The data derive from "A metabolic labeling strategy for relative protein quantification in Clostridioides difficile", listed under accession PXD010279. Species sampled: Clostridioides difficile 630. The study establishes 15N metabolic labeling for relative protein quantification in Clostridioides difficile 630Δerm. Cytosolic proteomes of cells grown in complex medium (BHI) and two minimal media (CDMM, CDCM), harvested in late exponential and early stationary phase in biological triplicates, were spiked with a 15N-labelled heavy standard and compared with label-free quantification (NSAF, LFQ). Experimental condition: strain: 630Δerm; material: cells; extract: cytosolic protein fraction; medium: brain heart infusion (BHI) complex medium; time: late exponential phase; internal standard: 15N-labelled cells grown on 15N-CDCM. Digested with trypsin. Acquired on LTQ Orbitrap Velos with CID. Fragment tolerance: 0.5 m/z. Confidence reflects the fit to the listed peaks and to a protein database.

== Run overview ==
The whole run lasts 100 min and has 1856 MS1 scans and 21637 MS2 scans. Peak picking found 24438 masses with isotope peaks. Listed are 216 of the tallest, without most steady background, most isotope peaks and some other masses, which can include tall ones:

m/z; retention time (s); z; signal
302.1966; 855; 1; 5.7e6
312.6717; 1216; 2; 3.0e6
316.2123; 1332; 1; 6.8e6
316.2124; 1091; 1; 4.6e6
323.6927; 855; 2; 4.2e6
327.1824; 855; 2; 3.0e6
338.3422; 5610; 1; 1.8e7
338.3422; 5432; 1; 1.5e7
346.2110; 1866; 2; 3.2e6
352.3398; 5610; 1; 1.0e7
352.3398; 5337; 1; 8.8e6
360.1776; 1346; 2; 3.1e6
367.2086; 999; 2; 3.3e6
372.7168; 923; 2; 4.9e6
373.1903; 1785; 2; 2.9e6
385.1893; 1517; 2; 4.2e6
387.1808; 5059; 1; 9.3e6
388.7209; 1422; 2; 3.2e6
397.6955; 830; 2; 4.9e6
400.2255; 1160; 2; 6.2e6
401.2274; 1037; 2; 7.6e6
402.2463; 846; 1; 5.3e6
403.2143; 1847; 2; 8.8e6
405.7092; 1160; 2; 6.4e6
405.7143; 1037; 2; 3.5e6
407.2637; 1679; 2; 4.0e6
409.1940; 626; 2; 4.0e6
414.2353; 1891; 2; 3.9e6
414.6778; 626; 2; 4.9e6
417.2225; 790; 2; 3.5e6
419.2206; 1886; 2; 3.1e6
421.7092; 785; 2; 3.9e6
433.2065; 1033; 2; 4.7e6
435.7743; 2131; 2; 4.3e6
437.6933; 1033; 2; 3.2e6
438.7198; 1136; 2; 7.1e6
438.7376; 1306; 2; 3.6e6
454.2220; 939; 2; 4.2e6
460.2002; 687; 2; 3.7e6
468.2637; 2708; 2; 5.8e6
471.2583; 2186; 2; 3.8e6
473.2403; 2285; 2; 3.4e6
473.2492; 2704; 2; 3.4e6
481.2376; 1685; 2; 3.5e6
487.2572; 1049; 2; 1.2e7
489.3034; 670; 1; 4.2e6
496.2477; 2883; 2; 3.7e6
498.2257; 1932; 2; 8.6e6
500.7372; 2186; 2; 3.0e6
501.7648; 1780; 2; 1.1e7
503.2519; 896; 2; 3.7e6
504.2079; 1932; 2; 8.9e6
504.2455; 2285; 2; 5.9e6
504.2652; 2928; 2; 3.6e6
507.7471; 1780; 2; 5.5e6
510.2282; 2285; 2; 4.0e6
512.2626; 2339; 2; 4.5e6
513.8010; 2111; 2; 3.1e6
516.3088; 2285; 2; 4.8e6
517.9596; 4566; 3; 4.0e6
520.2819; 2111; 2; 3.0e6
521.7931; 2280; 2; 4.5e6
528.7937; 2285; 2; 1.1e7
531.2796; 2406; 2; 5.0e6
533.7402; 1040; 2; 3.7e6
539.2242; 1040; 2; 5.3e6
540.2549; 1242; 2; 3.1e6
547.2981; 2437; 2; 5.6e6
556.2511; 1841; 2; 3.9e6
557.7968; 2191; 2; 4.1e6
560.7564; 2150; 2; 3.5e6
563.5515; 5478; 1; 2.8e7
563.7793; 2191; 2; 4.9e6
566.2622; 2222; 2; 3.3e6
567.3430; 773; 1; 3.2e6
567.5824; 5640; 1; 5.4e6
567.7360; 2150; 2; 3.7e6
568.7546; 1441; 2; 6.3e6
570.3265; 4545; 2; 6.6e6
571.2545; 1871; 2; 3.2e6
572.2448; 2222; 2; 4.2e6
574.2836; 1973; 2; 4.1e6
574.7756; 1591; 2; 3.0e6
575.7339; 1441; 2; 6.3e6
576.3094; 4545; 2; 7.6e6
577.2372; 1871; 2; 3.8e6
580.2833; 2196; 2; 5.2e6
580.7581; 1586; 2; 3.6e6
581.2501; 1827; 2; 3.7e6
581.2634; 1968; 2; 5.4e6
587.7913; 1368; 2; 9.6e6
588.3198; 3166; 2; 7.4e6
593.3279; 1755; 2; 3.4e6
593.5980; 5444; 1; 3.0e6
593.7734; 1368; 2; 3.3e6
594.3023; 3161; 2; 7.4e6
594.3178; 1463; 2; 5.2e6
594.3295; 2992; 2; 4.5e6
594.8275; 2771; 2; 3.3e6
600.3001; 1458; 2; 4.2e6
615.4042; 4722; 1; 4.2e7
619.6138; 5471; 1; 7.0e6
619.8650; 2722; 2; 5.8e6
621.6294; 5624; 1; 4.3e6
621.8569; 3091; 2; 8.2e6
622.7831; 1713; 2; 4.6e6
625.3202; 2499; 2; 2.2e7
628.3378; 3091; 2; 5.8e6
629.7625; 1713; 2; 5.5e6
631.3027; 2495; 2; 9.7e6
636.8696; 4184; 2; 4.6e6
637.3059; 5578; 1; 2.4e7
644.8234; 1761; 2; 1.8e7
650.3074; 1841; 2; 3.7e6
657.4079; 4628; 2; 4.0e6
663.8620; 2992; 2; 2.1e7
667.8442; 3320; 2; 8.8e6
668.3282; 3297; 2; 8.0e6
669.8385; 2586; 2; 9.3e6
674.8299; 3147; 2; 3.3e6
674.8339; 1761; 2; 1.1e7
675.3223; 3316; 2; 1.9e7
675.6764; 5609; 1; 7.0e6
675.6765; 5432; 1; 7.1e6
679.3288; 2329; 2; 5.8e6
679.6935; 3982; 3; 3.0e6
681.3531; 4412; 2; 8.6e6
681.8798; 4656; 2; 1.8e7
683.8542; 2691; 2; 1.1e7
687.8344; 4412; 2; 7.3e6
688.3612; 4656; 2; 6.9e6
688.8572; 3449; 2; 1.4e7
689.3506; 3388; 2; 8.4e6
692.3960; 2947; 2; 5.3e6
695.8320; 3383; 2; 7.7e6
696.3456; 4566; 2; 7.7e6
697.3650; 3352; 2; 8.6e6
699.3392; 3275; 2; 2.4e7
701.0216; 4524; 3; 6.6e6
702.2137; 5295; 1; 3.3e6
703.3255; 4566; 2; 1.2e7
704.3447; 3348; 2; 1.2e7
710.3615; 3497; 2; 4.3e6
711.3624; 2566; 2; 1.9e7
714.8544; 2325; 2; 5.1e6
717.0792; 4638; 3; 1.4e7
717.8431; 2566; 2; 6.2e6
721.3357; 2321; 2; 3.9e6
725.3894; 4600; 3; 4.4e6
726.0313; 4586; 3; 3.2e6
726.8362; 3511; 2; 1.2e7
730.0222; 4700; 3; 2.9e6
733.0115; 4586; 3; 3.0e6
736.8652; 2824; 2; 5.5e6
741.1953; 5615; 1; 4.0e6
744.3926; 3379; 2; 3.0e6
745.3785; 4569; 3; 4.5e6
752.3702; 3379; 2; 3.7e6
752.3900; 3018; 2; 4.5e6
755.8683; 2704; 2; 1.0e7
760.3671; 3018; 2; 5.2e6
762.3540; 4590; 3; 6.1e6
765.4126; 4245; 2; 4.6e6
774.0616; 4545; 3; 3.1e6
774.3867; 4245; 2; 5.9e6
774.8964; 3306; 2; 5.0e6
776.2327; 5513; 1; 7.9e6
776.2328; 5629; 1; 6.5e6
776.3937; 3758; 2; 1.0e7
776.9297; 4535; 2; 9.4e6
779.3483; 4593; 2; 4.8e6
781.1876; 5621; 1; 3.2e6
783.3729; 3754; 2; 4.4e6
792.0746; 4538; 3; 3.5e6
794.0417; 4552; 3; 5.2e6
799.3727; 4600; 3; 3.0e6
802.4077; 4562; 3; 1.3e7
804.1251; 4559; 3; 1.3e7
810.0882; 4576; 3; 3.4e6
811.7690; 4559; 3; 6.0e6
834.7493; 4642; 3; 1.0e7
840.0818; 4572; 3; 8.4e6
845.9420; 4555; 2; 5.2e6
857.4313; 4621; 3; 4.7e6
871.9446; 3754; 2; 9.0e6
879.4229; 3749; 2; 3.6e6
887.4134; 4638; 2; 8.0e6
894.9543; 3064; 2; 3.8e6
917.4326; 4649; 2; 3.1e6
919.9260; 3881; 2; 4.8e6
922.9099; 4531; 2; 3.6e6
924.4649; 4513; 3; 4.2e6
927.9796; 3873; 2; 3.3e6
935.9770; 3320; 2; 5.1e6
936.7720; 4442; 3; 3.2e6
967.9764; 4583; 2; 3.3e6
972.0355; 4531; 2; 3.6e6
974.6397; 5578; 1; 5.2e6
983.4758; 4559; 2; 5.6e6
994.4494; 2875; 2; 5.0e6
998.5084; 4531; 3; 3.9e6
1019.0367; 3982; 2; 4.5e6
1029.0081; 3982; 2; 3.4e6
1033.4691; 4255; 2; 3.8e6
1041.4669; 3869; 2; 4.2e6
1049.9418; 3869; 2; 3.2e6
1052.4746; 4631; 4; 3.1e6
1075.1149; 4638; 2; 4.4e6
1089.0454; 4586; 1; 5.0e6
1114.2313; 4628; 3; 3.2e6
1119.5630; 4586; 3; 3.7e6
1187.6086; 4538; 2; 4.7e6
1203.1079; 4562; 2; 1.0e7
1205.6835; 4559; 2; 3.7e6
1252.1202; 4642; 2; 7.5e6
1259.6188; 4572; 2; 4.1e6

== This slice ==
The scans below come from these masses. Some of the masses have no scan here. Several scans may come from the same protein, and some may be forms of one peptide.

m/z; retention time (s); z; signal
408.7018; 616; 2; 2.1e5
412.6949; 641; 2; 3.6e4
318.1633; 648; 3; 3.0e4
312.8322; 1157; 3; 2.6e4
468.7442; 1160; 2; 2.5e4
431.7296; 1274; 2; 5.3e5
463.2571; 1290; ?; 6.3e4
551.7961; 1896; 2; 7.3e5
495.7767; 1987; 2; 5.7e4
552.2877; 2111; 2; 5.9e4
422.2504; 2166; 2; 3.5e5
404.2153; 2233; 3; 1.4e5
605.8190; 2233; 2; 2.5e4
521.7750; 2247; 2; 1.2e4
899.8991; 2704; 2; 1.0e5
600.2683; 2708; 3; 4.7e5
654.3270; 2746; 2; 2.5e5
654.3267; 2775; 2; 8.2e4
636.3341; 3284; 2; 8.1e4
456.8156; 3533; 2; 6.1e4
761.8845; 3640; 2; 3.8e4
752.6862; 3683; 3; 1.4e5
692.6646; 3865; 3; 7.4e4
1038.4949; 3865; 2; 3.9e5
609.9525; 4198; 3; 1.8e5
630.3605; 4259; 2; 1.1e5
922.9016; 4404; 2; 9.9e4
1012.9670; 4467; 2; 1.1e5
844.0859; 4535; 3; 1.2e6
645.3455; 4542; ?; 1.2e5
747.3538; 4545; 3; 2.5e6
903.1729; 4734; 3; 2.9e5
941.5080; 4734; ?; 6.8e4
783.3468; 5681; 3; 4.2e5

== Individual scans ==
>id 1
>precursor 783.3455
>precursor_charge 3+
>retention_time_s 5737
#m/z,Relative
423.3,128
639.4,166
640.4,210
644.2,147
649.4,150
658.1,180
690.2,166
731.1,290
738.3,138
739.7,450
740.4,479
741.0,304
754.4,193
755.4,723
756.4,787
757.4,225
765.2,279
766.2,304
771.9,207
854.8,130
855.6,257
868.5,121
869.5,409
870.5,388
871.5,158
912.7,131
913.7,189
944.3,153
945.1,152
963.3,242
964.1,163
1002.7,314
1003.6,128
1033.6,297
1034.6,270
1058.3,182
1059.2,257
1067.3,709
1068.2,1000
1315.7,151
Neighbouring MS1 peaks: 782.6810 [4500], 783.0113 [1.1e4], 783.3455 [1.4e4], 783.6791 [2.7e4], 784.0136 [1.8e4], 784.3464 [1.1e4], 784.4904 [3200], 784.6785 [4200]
Candidates, best first: not identified

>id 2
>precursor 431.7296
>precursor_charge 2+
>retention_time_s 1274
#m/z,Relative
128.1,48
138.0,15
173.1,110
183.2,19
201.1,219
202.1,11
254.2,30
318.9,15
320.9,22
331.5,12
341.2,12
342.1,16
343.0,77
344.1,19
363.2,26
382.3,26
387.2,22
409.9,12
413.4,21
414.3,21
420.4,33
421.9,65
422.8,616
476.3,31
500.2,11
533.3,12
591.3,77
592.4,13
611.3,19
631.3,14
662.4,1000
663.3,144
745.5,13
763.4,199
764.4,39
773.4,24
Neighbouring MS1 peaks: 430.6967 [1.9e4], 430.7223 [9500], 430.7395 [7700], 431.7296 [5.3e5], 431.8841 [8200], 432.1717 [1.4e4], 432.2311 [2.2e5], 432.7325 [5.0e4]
Candidates, best first: {"VTADLSEK": 0.99}
Assigned peaks: 363.2 y3 +SEK, 476.3 y4 +L, 591.3 y5 +D, 662.4 y6 +A, 763.4 y7 +T, 382.3 y7^2, 201.1 b2 +VT, 387.2 b4 +AD, 500.2 b5 +L, 254.2 b3-H2O, 173.1 a2, 422.8 p-H2O^2, 592.4 y5 iso1, 663.3 y6 iso1, 764.4 y7 iso1

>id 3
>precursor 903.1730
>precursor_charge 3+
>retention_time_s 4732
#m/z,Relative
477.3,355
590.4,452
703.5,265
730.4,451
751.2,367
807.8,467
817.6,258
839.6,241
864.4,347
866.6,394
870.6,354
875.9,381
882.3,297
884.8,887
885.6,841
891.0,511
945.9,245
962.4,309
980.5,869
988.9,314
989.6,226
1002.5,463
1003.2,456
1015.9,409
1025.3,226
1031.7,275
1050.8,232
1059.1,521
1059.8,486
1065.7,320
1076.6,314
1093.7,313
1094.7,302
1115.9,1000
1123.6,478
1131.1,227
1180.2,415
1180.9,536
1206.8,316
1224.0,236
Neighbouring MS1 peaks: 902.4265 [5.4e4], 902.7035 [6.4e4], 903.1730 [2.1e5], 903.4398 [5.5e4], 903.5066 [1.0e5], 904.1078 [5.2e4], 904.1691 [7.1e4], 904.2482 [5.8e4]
Candidates, best first: {"IFVAEVASTLNELLLINYLLENSK picked at isotope +1": 0.85}
Assigned peaks: 477.3 y4, 590.4 y5 +L, 703.5 y6 +L, 866.6 y7 +Y, 980.5 y8 +N, 1093.7 y9 +I, 1206.8 y10 +L, 945.9 y16^2, 1224.0 y22^2, 730.4 b7, 817.6 b8 +S, 1031.7 b10 +TL, 751.2 b14^2, 807.8 b15^2 +L, 864.4 b16^2 +I, 1002.5 b18^2 +NY, 1059.1 b19^2 +L, 1115.9 b20^2 +L, 1180.2 b21^2 +E

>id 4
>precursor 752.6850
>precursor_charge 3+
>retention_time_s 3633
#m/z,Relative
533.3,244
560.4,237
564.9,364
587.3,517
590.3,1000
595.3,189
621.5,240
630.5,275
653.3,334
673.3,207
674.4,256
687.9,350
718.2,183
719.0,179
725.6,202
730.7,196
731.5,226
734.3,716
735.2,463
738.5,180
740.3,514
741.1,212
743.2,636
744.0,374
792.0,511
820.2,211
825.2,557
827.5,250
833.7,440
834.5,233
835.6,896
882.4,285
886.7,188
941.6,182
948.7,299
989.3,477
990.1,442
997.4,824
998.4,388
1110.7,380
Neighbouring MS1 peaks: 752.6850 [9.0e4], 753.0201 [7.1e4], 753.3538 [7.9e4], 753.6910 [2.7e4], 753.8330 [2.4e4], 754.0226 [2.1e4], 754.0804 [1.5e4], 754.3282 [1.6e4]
Candidates, best first: {"SKGNTVSPM(ox)DIIDEYGADTAR": 0.90}
Assigned peaks: 533.3 y5, 590.3 y6 +G, 882.4 y8 +EY, 997.4 y9 +D, 1110.7 y10 +I, 743.2 y13^2 +M(ox)DI, 792.0 y14^2 +P, 835.6 y15^2 +S, 587.3 b6, 674.4 b7 +S, 630.5 b12^2, 687.9 b13^2 +D, 833.7 b15^2 +EY, 621.5 b12-H2O^2, 998.4 y9 iso1

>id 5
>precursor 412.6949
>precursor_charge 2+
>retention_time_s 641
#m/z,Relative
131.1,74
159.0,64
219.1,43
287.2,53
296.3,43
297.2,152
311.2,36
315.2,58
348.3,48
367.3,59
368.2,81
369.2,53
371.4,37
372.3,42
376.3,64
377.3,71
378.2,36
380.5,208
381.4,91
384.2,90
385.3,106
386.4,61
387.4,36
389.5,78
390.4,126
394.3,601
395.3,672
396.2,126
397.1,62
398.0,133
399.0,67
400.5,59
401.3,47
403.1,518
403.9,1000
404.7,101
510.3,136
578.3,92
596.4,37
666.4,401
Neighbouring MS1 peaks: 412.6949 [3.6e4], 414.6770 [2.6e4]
Candidates, best first: {"SAGVDM(ox)TK": 0.98}
Assigned peaks: 395.3 y3 +M(ox)TK, 510.3 y4 +D, 666.4 y6 +GV, 159.0 b2 +SA, 315.2 b4 +GV, 377.3 y3-H2O, 297.2 b4-H2O, 131.1 a2, 287.2 a4, 403.9 p-H2O^2, 396.2 y3 iso1

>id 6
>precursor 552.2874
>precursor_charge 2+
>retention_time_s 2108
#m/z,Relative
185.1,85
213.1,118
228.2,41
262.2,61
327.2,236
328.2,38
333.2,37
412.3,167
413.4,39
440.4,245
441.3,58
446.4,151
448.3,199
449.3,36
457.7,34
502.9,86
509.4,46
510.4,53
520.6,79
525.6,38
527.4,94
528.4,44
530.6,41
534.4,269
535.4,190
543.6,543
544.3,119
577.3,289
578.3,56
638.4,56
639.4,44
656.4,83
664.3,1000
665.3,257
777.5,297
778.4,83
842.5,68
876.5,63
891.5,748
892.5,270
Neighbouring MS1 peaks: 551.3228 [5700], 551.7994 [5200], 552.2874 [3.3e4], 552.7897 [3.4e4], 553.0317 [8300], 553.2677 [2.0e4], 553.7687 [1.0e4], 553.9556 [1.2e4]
Candidates, best first: {"VLNISEN(deam)ASR": 0.98}
Assigned peaks: 262.2 y2 +SR, 333.2 y3 +A, 448.3 y4 +N(deam), 577.3 y5 +E, 664.3 y6 +S, 777.5 y7 +I, 891.5 y8 +N, 446.4 y8^2, 502.9 y9^2 +L, 213.1 b2 +VL, 327.2 b3 +N, 440.4 b4 +I, 527.4 b5 +S, 656.4 b6 +E, 842.5 b8 +N(deam)A, 509.4 b5-H2O, 510.4 b5-NH3, 638.4 b6-H2O, 185.1 a2, 412.3 a4, 543.6 p-H2O^2, 441.3 b4 iso1, 449.3 y4 iso1, 528.4 b5 iso1, 578.3 y5 iso1, 665.3 y6 iso1, 778.4 y7 iso1, 892.5 y8 iso1

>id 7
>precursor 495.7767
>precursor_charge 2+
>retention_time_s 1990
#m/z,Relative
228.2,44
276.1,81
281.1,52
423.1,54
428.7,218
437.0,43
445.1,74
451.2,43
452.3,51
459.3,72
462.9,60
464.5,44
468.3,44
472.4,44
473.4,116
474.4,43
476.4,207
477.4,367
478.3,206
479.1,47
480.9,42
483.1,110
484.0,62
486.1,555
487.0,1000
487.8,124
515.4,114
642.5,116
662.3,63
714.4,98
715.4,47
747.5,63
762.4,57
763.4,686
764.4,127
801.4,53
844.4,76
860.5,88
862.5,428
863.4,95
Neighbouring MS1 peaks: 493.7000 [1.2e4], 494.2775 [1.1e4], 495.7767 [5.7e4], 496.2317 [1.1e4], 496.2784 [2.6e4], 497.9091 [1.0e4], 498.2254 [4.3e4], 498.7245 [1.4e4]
Against scan 2, the neutral mass is about 128.09 Da heavier. Recurring here: scan 2's y4, y6 and y7. Shifted by that mass: that scan's b4 to 515.4 (b5 here).
Candidates, best first: {"KVTADLSEK": 0.99}
Assigned peaks: 276.1 y2 +EK, 476.4 y4 +LS, 662.3 y6 +AD, 763.4 y7 +T, 862.5 y8 +V, 228.2 b2 +KV, 515.4 b5 +TAD, 715.4 b7 +LS, 459.3 y4-NH3, 487.0 p-H2O^2, 764.4 y7 iso1, 863.4 y8 iso1

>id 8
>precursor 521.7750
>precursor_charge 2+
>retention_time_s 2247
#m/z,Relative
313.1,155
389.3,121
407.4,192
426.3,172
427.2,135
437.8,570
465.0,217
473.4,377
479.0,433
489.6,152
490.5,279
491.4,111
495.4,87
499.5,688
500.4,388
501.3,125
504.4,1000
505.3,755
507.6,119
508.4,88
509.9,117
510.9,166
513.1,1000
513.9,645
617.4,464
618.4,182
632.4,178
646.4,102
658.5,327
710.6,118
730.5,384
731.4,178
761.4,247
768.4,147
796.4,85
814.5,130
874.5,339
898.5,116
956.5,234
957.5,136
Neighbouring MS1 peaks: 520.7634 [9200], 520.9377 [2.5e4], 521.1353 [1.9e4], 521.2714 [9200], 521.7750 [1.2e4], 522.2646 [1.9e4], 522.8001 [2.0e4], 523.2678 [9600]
Candidates, best first: unassigned

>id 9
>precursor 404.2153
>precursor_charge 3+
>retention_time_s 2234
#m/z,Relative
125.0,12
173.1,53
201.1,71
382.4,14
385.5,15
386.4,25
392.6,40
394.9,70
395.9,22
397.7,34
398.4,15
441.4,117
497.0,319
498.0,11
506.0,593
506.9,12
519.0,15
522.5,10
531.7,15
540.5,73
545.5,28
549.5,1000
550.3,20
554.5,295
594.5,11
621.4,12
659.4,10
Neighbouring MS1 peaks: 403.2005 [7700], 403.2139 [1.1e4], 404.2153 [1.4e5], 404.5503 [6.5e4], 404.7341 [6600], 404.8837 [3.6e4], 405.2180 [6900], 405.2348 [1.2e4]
Candidates, best first: {"LSESKENLYK": 0.99}
Assigned peaks: 397.7 y6^2, 441.4 y7^2 +S, 506.0 y8^2 +E, 549.5 y9^2 +S, 201.1 b2 +LS, 545.5 b5 +ESK, 394.9 b7^2 +EN, 497.0 y8-H2O^2, 540.5 y9-H2O^2, 173.1 a2

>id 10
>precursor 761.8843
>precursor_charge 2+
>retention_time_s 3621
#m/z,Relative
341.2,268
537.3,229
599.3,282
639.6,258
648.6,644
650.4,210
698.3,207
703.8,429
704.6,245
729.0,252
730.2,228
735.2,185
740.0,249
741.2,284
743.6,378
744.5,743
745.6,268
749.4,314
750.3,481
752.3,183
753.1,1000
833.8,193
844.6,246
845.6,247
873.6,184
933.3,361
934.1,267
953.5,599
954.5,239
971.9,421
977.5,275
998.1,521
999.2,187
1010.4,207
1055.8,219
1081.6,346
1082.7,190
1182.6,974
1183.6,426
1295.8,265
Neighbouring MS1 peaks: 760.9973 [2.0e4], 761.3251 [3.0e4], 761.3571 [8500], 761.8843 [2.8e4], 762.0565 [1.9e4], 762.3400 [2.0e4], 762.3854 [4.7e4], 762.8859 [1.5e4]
Candidates, best first: {"NLLTQGM(ox)VLMDGSK": 0.99}
Assigned peaks: 537.3 y5, 650.4 y6 +L, 749.4 y7 +V, 953.5 y9 +GM(ox), 1081.6 y10 +Q, 1182.6 y11 +T, 1295.8 y12 +L, 648.6 y12^2, 341.2 b3 +NLL, 873.6 b8, 639.6 y12-H2O^2, 599.3 a6, 753.1 p-H2O^2, 954.5 y9 iso1, 1082.7 y10 iso1, 1183.6 y11 iso1

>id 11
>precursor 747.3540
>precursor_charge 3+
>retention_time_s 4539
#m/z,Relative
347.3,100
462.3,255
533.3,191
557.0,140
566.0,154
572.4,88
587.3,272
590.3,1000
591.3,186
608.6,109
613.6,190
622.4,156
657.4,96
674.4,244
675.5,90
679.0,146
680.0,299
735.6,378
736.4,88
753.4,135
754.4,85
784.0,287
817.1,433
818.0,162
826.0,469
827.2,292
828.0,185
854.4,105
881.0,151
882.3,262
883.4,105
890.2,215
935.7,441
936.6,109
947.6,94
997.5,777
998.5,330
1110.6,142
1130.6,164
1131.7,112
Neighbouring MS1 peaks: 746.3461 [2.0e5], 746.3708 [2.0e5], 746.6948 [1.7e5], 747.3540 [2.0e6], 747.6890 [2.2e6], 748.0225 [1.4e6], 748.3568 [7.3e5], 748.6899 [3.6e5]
Relative to scan 4, this peptide measures about 15.99 Da lighter. Recurring here: scan 4's b6, b7, y5, y6, y8, y9 and y10. Moved by the same mass, divided by the ion's charge: scan 4's b12^2 to 622.4, b13^2 to 680.0, b15^2 to 826.0, y13^2 to 735.6, y14^2 to 784.0.
Candidates, best first: {"SKGNTVSPMDIIDEYGADTAR": 0.99}
Assigned peaks: 347.3 y3 +TAR, 462.3 y4 +D, 533.3 y5 +A, 590.3 y6 +G, 753.4 y7 +Y, 882.3 y8 +E, 997.5 y9 +D, 1110.6 y10 +I, 735.6 y13^2 +MDI, 784.0 y14^2 +P, 587.3 b6, 674.4 b7 +S, 1130.6 b11, 566.0 b11^2, 622.4 b12^2 +I, 680.0 b13^2 +D, 826.0 b15^2 +EY, 854.4 b16^2 +G, 890.2 b17^2 +A, 947.6 b18^2 +D, 572.4 y6-H2O, 657.4 b7-NH3, 557.0 b11-H2O^2, 817.1 b15-H2O^2, 881.0 b17-H2O^2, 591.3 y6 iso1, 675.5 b7 iso1, 883.4 y8 iso1, 998.5 y9 iso1, 1131.7 b11 iso1

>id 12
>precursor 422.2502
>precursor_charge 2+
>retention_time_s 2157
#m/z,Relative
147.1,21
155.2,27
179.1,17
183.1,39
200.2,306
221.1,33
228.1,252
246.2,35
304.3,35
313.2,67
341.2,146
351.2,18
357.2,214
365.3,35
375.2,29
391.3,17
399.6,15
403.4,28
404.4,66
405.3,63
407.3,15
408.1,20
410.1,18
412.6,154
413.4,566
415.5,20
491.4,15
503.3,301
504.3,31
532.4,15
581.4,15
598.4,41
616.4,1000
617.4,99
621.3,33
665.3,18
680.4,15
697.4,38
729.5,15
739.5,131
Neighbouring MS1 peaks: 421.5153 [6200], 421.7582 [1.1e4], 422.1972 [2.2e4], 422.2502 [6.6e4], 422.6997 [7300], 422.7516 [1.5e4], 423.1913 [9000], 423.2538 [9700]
Candidates, best first: {"NLIQEVK": 0.99}
Assigned peaks: 147.1 y1 +K, 246.2 y2 +V, 375.2 y3 +E, 503.3 y4 +Q, 616.4 y5 +I, 365.3 y6^2 +L, 228.1 b2 +NL, 341.2 b3 +I, 697.4 b6 +QEV, 357.2 y3-H2O, 200.2 a2, 313.2 a3, 413.4 p-H2O^2, 504.3 y4 iso1, 617.4 y5 iso1

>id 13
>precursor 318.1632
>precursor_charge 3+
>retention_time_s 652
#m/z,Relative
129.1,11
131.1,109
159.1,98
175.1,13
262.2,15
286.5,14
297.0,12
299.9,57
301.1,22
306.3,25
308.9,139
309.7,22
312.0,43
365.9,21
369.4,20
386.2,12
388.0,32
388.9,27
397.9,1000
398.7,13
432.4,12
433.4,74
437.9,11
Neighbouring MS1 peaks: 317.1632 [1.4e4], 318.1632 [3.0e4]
Candidates, best first: {"SAGVDM(ox)TKK": 0.98}
Assigned peaks: 397.9 y7^2, 433.4 y8^2 +A, 159.1 b2 +SA, 131.1 a2

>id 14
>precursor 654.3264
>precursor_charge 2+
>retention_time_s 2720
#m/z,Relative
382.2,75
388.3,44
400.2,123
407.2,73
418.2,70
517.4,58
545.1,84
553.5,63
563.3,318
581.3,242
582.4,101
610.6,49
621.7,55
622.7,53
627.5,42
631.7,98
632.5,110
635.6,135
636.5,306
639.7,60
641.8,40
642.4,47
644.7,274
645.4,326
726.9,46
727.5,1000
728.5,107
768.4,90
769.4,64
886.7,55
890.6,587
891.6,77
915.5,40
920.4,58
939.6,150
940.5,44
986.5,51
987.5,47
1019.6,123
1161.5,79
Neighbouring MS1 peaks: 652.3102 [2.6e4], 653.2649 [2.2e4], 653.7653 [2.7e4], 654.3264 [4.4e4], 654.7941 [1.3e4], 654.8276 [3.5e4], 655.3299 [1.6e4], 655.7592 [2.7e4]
Candidates, best first: {"SGGSEYPLEQLK": 0.99}
Assigned peaks: 388.3 y3 +QLK, 517.4 y4 +E, 727.5 y6 +PL, 890.6 y7 +Y, 1019.6 y8 +E, 418.2 b5, 581.3 b6 +Y, 920.4 b9 +PLE, 1161.5 b11 +QL, 545.1 y9-H2O^2, 400.2 b5-H2O, 563.3 b6-H2O, 645.4 p-H2O^2, 728.5 y6 iso1, 891.6 y7 iso1

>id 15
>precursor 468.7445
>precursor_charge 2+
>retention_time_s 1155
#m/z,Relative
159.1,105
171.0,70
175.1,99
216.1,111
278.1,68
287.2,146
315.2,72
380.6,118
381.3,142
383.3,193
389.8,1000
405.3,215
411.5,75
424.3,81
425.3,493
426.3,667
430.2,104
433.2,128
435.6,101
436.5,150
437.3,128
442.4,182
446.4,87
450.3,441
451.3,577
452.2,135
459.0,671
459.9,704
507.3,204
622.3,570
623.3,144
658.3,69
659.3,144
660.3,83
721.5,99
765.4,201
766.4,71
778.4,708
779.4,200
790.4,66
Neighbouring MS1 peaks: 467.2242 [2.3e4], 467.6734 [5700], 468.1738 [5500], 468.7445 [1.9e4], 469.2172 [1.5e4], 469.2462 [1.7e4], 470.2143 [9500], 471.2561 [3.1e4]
Relative to scan 13, this peptide measures about 15.99 Da lighter. Shared peaks include scan 13's b2. Shifted by that mass, divided by the ion's charge: that scan's y7^2 to 389.8, y8^2 to 425.3.
Candidates, best first: {"SAGVDMTKK": 0.99}
Assigned peaks: 507.3 y4, 622.3 y5 +D, 721.5 y6 +V, 778.4 y7 +G, 389.8 y7^2, 425.3 y8^2 +A, 159.1 b2 +SA, 216.1 b3 +G, 315.2 b4 +V, 430.2 b5 +D, 790.4 b8 +MTK, 459.9 p-H2O^2, 623.3 y5 iso1, 779.4 y7 iso1

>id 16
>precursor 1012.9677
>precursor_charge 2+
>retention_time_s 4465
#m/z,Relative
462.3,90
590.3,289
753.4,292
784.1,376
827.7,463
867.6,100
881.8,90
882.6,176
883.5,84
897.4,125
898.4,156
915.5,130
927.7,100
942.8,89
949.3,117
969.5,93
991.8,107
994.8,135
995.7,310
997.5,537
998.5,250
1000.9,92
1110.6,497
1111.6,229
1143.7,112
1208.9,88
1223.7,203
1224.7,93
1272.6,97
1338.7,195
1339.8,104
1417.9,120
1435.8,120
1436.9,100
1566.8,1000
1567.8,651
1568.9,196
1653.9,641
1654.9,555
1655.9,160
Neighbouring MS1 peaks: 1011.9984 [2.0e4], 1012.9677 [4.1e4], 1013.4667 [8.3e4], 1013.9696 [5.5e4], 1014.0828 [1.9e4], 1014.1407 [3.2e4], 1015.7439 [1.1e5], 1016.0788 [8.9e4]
Against scan 11, the neutral mass is about 215.12 Da lighter. Shared peaks include that scan's y4, y6, y7, y8, y9, y10 and y14^2. Moved by the same mass: that scan's b11 to 915.5 (b9 here).
Candidates, best first: {"GNTVSPMDIIDEYGADTAR": 0.99}
Assigned peaks: 462.3 y4, 590.3 y6 +GA, 753.4 y7 +Y, 882.6 y8 +E, 997.5 y9 +D, 1110.6 y10 +I, 1223.7 y11 +I, 1338.7 y12 +D, 1566.8 y14 +PM, 784.1 y14^2, 1653.9 y15 +S, 827.7 y15^2, 927.7 y17^2 +TV, 915.5 b9, 1143.7 b11 +ID, 1272.6 b12 +E, 1435.8 b13 +Y, 898.4 b9-NH3, 883.5 y8 iso1, 998.5 y9 iso1, 1111.6 y10 iso1, 1224.7 y11 iso1, 1339.8 y12 iso1, 1436.9 b13 iso1, 1567.8 y14 iso1, 1654.9 y15 iso1

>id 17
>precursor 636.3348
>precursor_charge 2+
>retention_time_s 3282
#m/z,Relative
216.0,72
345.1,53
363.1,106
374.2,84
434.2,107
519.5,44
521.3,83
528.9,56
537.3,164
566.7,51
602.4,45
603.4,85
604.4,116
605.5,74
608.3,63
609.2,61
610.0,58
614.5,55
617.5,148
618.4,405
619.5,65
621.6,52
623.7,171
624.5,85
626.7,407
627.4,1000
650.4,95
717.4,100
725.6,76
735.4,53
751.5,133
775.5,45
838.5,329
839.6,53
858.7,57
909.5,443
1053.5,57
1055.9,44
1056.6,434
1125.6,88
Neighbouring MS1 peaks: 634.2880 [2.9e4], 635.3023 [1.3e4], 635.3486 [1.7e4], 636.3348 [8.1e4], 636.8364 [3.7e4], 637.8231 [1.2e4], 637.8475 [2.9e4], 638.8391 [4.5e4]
Candidates, best first: {"NTFASTLYGGIK": 0.99}
Assigned peaks: 374.2 y4, 537.3 y5 +Y, 650.4 y6 +L, 751.5 y7 +T, 838.5 y8 +S, 909.5 y9 +A, 1056.6 y10 +F, 528.9 y10^2, 216.0 b2 +NT, 363.1 b3 +F, 434.2 b4 +A, 521.3 b5 +S, 735.4 b7 +TL, 1125.6 b11, 345.1 b3-H2O, 717.4 b7-H2O, 627.4 p-H2O^2, 839.6 y8 iso1

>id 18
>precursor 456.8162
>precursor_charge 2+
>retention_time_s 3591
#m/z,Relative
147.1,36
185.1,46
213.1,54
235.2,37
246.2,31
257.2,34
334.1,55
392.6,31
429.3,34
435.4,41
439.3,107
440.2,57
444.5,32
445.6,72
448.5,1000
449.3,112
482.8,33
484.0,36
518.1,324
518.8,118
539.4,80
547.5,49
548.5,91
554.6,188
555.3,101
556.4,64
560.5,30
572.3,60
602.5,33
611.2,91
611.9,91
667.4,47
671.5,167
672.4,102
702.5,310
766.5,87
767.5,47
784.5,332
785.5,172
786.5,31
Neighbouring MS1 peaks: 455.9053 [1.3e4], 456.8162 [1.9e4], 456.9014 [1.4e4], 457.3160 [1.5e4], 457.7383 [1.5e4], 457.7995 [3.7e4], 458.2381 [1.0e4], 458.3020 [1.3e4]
Candidates, best first: {"KLVNIVVK": 0.98}
Assigned peaks: 147.1 y1 +K, 246.2 y2 +V, 572.3 y5 +NIV, 671.5 y6 +V, 784.5 y7 +L, 667.4 b6, 766.5 b7 +V, 785.5 y7 iso1

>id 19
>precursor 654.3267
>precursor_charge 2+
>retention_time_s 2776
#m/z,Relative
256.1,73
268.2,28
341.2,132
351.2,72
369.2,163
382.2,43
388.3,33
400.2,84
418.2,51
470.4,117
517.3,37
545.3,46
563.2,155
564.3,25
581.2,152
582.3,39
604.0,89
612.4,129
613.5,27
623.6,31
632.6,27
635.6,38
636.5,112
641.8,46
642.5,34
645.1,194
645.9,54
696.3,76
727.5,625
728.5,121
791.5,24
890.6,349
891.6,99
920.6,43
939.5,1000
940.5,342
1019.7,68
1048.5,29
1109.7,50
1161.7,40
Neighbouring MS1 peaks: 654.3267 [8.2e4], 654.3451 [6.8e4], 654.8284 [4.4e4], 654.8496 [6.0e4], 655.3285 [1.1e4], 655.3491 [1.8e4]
The same precursor as scan 14. Shared peaks include scan 14's b6, b9, b11, y3, y4, y6, y7 and y8.
Candidates, best first: {"SGGSEYPLEQLK": 0.99}
Assigned peaks: 388.3 y3 +QLK, 517.3 y4 +E, 727.5 y6 +PL, 890.6 y7 +Y, 1019.7 y8 +E, 418.2 b5, 581.2 b6 +Y, 791.5 b8 +PL, 920.6 b9 +E, 1048.5 b10 +Q, 1161.7 b11 +L, 612.4 y5-H2O, 400.2 b5-H2O, 563.2 b6-H2O, 645.1 p-H2O^2, 564.3 b6-H2O iso1, 582.3 b6 iso1, 728.5 y6 iso1, 891.6 y7 iso1

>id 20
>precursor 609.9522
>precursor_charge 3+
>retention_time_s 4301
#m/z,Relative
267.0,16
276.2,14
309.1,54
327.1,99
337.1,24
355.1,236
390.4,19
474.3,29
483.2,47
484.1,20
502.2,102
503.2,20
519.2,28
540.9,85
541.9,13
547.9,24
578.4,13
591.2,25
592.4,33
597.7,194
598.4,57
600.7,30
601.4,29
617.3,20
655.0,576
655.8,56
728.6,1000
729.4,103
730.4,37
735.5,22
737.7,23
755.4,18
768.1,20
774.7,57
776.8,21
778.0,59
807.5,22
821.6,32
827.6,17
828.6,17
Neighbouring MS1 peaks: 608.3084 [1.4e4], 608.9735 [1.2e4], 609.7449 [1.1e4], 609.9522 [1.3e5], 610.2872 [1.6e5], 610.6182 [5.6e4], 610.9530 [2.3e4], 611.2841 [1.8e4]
Candidates, best first: {"EGSVFDIDWPKYDEK": 0.99}
Assigned peaks: 483.2 y7^2, 540.9 y8^2 +D, 597.7 y9^2 +I, 655.0 y10^2 +D, 728.6 y11^2 +F, 778.0 y12^2 +V, 821.6 y13^2 +S, 776.8 b13^2, 502.2 b5-H2O, 355.1 b4-H2O or y8-H2O^3, 503.2 b5-H2O iso1

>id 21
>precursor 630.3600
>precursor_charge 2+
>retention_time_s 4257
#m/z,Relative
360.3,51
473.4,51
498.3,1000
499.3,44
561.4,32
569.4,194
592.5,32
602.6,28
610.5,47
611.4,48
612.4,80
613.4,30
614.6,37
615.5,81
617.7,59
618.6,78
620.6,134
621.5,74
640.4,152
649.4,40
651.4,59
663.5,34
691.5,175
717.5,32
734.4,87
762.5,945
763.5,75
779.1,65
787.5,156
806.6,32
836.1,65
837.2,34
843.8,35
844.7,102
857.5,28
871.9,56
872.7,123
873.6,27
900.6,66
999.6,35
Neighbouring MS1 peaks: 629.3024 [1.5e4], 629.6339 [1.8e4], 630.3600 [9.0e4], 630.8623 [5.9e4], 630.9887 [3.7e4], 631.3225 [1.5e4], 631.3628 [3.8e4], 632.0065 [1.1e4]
Candidates, best first: {"LFVLFAAPPER": 0.99}
Assigned peaks: 498.3 y4, 569.4 y5 +A, 640.4 y6 +A, 787.5 y7 +F, 900.6 y8 +L, 999.6 y9 +V, 360.3 b3 +LFV, 473.4 b4 +L, 620.6 b5 +F, 691.5 b6 +A, 762.5 b7 +A, 602.6 b5-H2O, 592.5 a5, 663.5 a6, 734.4 a7, 499.3 y4 iso1, 763.5 b7 iso1

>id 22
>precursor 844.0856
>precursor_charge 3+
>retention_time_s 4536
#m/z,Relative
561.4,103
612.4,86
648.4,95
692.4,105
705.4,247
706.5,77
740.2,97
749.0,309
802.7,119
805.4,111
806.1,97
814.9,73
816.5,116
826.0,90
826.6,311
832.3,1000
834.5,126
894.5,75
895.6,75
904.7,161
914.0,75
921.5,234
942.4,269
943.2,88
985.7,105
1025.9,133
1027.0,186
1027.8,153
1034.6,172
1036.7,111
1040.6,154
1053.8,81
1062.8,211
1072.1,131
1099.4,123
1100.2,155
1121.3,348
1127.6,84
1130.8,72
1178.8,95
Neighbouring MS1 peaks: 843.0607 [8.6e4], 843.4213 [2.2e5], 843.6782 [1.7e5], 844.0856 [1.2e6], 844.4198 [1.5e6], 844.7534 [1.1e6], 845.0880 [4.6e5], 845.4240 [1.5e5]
Candidates, best first: {"YATGFSAASALSQQILSEGSTAVDR": 0.90}
Assigned peaks: 561.4 y5, 648.4 y6 +S, 705.4 y7 +G, 834.5 y8 +E, 921.5 y9 +S, 1034.6 y10 +L, 802.7 y15^2, 1040.6 b11, 1127.6 b12 +S, 692.4 b14^2 +QQ, 749.0 b15^2 +I, 942.4 b19^2, 985.7 b20^2 +S, 1121.3 b23^2 +TAV, 1178.8 b24^2 +D, 816.5 y8-H2O, 1130.8 y11-NH3, 740.2 b15-H2O^2, 904.7 b18-H2O^2, 1062.8 b22-H2O^2, 706.5 y7 iso1

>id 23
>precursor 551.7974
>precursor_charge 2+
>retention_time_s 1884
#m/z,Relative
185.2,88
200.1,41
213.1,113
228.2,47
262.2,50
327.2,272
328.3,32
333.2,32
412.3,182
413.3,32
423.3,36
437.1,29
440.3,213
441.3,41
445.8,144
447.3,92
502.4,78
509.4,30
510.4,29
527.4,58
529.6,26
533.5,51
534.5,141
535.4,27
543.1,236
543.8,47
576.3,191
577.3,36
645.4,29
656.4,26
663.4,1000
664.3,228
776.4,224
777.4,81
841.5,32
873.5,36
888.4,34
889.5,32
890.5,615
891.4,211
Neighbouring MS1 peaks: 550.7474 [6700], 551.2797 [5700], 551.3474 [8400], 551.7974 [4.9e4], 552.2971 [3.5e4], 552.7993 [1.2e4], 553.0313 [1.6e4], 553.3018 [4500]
Compared with scan 6, this peptide measures about 0.98 Da lighter. Shared peaks include that scan's b2, b3, b4, b5, b6, y2 and y3.
Candidates, best first: {"VLNISENASR": 0.99}
Assigned peaks: 262.2 y2 +SR, 333.2 y3 +A, 447.3 y4 +N, 576.3 y5 +E, 663.4 y6 +S, 776.4 y7 +I, 890.5 y8 +N, 445.8 y8^2, 502.4 y9^2 +L, 213.1 b2 +VL, 327.2 b3 +N, 440.3 b4 +I, 527.4 b5 +S, 656.4 b6 +E, 841.5 b8 +NA, 645.4 y6-H2O, 873.5 y8-NH3, 423.3 b4-NH3, 509.4 b5-H2O, 185.2 a2, 412.3 a4, 543.1 p-H2O^2, 441.3 b4 iso1, 577.3 y5 iso1, 664.3 y6 iso1, 777.4 y7 iso1, 891.4 y8 iso1

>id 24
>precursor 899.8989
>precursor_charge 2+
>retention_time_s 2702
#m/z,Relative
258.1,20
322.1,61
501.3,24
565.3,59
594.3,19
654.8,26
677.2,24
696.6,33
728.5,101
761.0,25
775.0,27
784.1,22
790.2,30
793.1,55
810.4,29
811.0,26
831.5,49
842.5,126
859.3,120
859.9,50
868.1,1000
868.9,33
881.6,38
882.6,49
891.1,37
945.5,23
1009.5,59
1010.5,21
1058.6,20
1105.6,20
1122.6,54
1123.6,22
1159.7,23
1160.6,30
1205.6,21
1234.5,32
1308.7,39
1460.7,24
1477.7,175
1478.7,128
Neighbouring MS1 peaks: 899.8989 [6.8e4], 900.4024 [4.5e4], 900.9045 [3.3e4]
Candidates, best first: {"DVEFGELNSQDKDM(ox)R": 0.99}
Assigned peaks: 322.1 y2 +M(ox)R, 565.3 y4 +KD, 1009.5 y8, 1122.6 y9 +L, 1308.7 y11 +GE, 654.8 y11^2, 728.5 y12^2 +F, 793.1 y13^2 +E, 842.5 y14^2 +V, 677.2 b6, 1477.7 b13, 1105.6 y9-NH3, 1460.7 b13-NH3, 891.1 p-H2O^2, 1010.5 y8 iso1, 1123.6 y9 iso1, 1478.7 b13 iso1

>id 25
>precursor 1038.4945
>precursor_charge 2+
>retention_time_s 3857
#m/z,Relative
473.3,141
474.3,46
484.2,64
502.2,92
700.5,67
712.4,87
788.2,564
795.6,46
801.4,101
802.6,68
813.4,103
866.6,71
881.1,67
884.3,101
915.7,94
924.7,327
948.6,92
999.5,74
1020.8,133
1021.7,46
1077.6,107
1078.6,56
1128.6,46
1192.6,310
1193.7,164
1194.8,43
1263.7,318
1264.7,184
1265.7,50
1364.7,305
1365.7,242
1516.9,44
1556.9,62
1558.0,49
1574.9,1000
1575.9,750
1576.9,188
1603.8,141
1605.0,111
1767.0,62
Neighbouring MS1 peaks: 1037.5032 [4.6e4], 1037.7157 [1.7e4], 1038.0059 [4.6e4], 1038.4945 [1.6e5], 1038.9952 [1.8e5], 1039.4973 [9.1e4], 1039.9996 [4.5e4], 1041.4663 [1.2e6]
Candidates, best first: {"VESGEPLTADEFTNIYYK": 0.99}
Assigned peaks: 473.3 y3 +YYK, 700.5 y5 +NI, 801.4 y6 +T, 948.6 y7 +F, 1077.6 y8 +E, 1192.6 y9 +D, 1263.7 y10 +A, 1364.7 y11 +T, 1574.9 y13 +PL, 788.2 y13^2, 881.1 y15^2 +GE, 924.7 y16^2 +S, 502.2 b5, 712.4 b7 +PL, 813.4 b8 +T, 999.5 b10 +AD, 1128.6 b11 +E, 1603.8 b15, 1767.0 b16 +Y, 1556.9 y13-H2O, 915.7 y16-H2O^2, 484.2 b5-H2O, 795.6 b8-H2O, 866.6 b9-H2O, 802.6 y6 iso1, 1078.6 y8 iso1, 1193.7 y9 iso1, 1264.7 y10 iso1, 1365.7 y11 iso1, 1558.0 y13-H2O iso1, 1575.9 y13 iso1, 1605.0 b15 iso1

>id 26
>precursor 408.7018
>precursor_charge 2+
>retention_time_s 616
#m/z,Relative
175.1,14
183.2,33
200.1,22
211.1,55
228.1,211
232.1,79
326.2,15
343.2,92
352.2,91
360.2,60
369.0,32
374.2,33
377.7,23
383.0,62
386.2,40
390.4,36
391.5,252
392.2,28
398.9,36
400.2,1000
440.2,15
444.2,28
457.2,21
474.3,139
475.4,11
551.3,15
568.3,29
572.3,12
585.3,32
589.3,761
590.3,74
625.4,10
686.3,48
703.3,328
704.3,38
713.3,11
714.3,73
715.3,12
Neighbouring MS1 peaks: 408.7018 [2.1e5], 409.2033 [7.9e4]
Candidates, best first: {"INDNQGR": 0.99}
Assigned peaks: 232.1 y2 +GR, 360.2 y3 +Q, 474.3 y4 +N, 589.3 y5 +D, 703.3 y6 +N, 352.2 y6^2, 228.1 b2 +IN, 343.2 b3 +D, 585.3 b5 +NQ, 686.3 y6-NH3, 211.1 b2-NH3, 326.2 b3-NH3, 440.2 b4-NH3, 568.3 b5-NH3, 200.1 a2, 400.2 p-H2O^2, 475.4 y4 iso1, 590.3 y5 iso1, 704.3 y6 iso1

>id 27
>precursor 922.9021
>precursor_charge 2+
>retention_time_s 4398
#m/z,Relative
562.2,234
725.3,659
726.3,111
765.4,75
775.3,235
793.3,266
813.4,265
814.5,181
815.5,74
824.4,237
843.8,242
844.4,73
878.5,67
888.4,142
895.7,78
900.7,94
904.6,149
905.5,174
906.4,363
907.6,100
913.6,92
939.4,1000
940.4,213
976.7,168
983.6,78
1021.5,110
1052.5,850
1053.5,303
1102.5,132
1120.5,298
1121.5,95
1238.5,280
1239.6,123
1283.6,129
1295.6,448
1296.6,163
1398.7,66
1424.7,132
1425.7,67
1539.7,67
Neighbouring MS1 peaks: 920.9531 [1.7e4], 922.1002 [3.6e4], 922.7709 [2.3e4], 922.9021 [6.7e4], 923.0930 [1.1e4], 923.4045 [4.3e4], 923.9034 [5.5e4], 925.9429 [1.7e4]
Candidates, best first: {"SAFDEGWIDVYDNEGK": 0.99}
Assigned peaks: 562.2 y5, 725.3 y6 +Y, 824.4 y7 +V, 939.4 y8 +D, 1052.5 y9 +I, 1238.5 y10 +W, 1295.6 y11 +G, 1424.7 y12 +E, 1539.7 y13 +D, 843.8 y14^2 +F, 793.3 b7, 906.4 b8 +I, 1021.5 b9 +D, 1120.5 b10 +V, 1283.6 b11 +Y, 1398.7 b12 +D, 775.3 b7-H2O, 888.4 b8-H2O, 1102.5 b10-H2O, 765.4 a7, 878.5 a8, 726.3 y6 iso1, 907.6 b8 iso1, 940.4 y8 iso1, 1053.5 y9 iso1, 1121.5 b10 iso1, 1239.6 y10 iso1, 1296.6 y11 iso1, 1425.7 y12 iso1

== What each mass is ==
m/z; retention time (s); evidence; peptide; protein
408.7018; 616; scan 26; INDNQGR; Oligopeptidase F (Q180B4)
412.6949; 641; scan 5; SAGVDM(ox)TK; Oligopeptidase F (Q180B4)
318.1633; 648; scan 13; SAGVDM(ox)TKK; Oligopeptidase F (Q180B4)
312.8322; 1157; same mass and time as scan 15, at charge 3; SAGVDMTKK; Oligopeptidase F (Q180B4)
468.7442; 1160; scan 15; SAGVDMTKK; Oligopeptidase F (Q180B4)
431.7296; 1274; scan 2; VTADLSEK; leuS
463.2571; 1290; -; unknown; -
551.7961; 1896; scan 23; VLNISENASR; Oligopeptidase F (Q180B4)
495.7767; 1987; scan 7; KVTADLSEK; leuS
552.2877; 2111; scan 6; VLNISEN(deam)ASR; Oligopeptidase F (Q180B4)
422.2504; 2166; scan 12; NLIQEVK; Oligopeptidase F (Q180B4)
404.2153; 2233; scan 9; LSESKENLYK; Oligopeptidase F (Q180B4)
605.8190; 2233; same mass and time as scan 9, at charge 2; LSESKENLYK; Oligopeptidase F (Q180B4)
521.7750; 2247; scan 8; unknown; -
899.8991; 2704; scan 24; DVEFGELNSQDKDM(ox)R; leuS
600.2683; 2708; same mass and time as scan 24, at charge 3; DVEFGELNSQDKDM(ox)R; leuS
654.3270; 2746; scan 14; SGGSEYPLEQLK; Oligopeptidase F (Q180B4)
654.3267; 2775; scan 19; SGGSEYPLEQLK; Oligopeptidase F (Q180B4)
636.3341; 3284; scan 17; NTFASTLYGGIK; Oligopeptidase F (Q180B4)
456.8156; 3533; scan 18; KLVNIVVK; leuS
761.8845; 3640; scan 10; NLLTQGM(ox)VLMDGSK; leuS
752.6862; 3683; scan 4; SKGNTVSPM(ox)DIIDEYGADTAR; leuS
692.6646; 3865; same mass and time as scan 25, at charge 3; VESGEPLTADEFTNIYYK; Oligopeptidase F (Q180B4)
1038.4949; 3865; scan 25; VESGEPLTADEFTNIYYK; Oligopeptidase F (Q180B4)
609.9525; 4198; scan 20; EGSVFDIDWPKYDEK; leuS
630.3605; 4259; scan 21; LFVLFAAPPER; leuS
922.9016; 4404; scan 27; SAFDEGWIDVYDNEGK; Oligopeptidase F (Q180B4)
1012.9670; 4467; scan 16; GNTVSPMDIIDEYGADTAR; leuS
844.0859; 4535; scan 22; YATGFSAASALSQQILSEGSTAVDR; Oligopeptidase F (Q180B4)
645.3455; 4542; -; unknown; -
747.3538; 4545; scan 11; SKGNTVSPMDIIDEYGADTAR; leuS
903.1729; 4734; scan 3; IFVAEVASTLNELLLINYLLENSK picked at isotope +1; Oligopeptidase F (Q180B4)
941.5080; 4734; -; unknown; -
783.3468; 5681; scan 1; unknown; -

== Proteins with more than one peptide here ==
- Scans 2, 4, 7, 10, 11, 16, 18, 20, 21 and 24: 9 peptides of Leucine--tRNA ligase (leuS, Q182K8). These scans cover residues 553-566, 570-601, 634-648, 657-665, 725-739 and 799-806 of its 806 residues.
- Scans 3, 5, 6, 9, 12, 13, 14, 15, 17, 19, 22, 23, 25, 26 and 27: 12 peptides of Oligopeptidase F (CD630_32690, Q180B4). These scans cover residues 35-41, 47-66, 85-91, 226-237, 339-354, 410-433, 470-487, 522-546 and 553-573 of its 594 residues.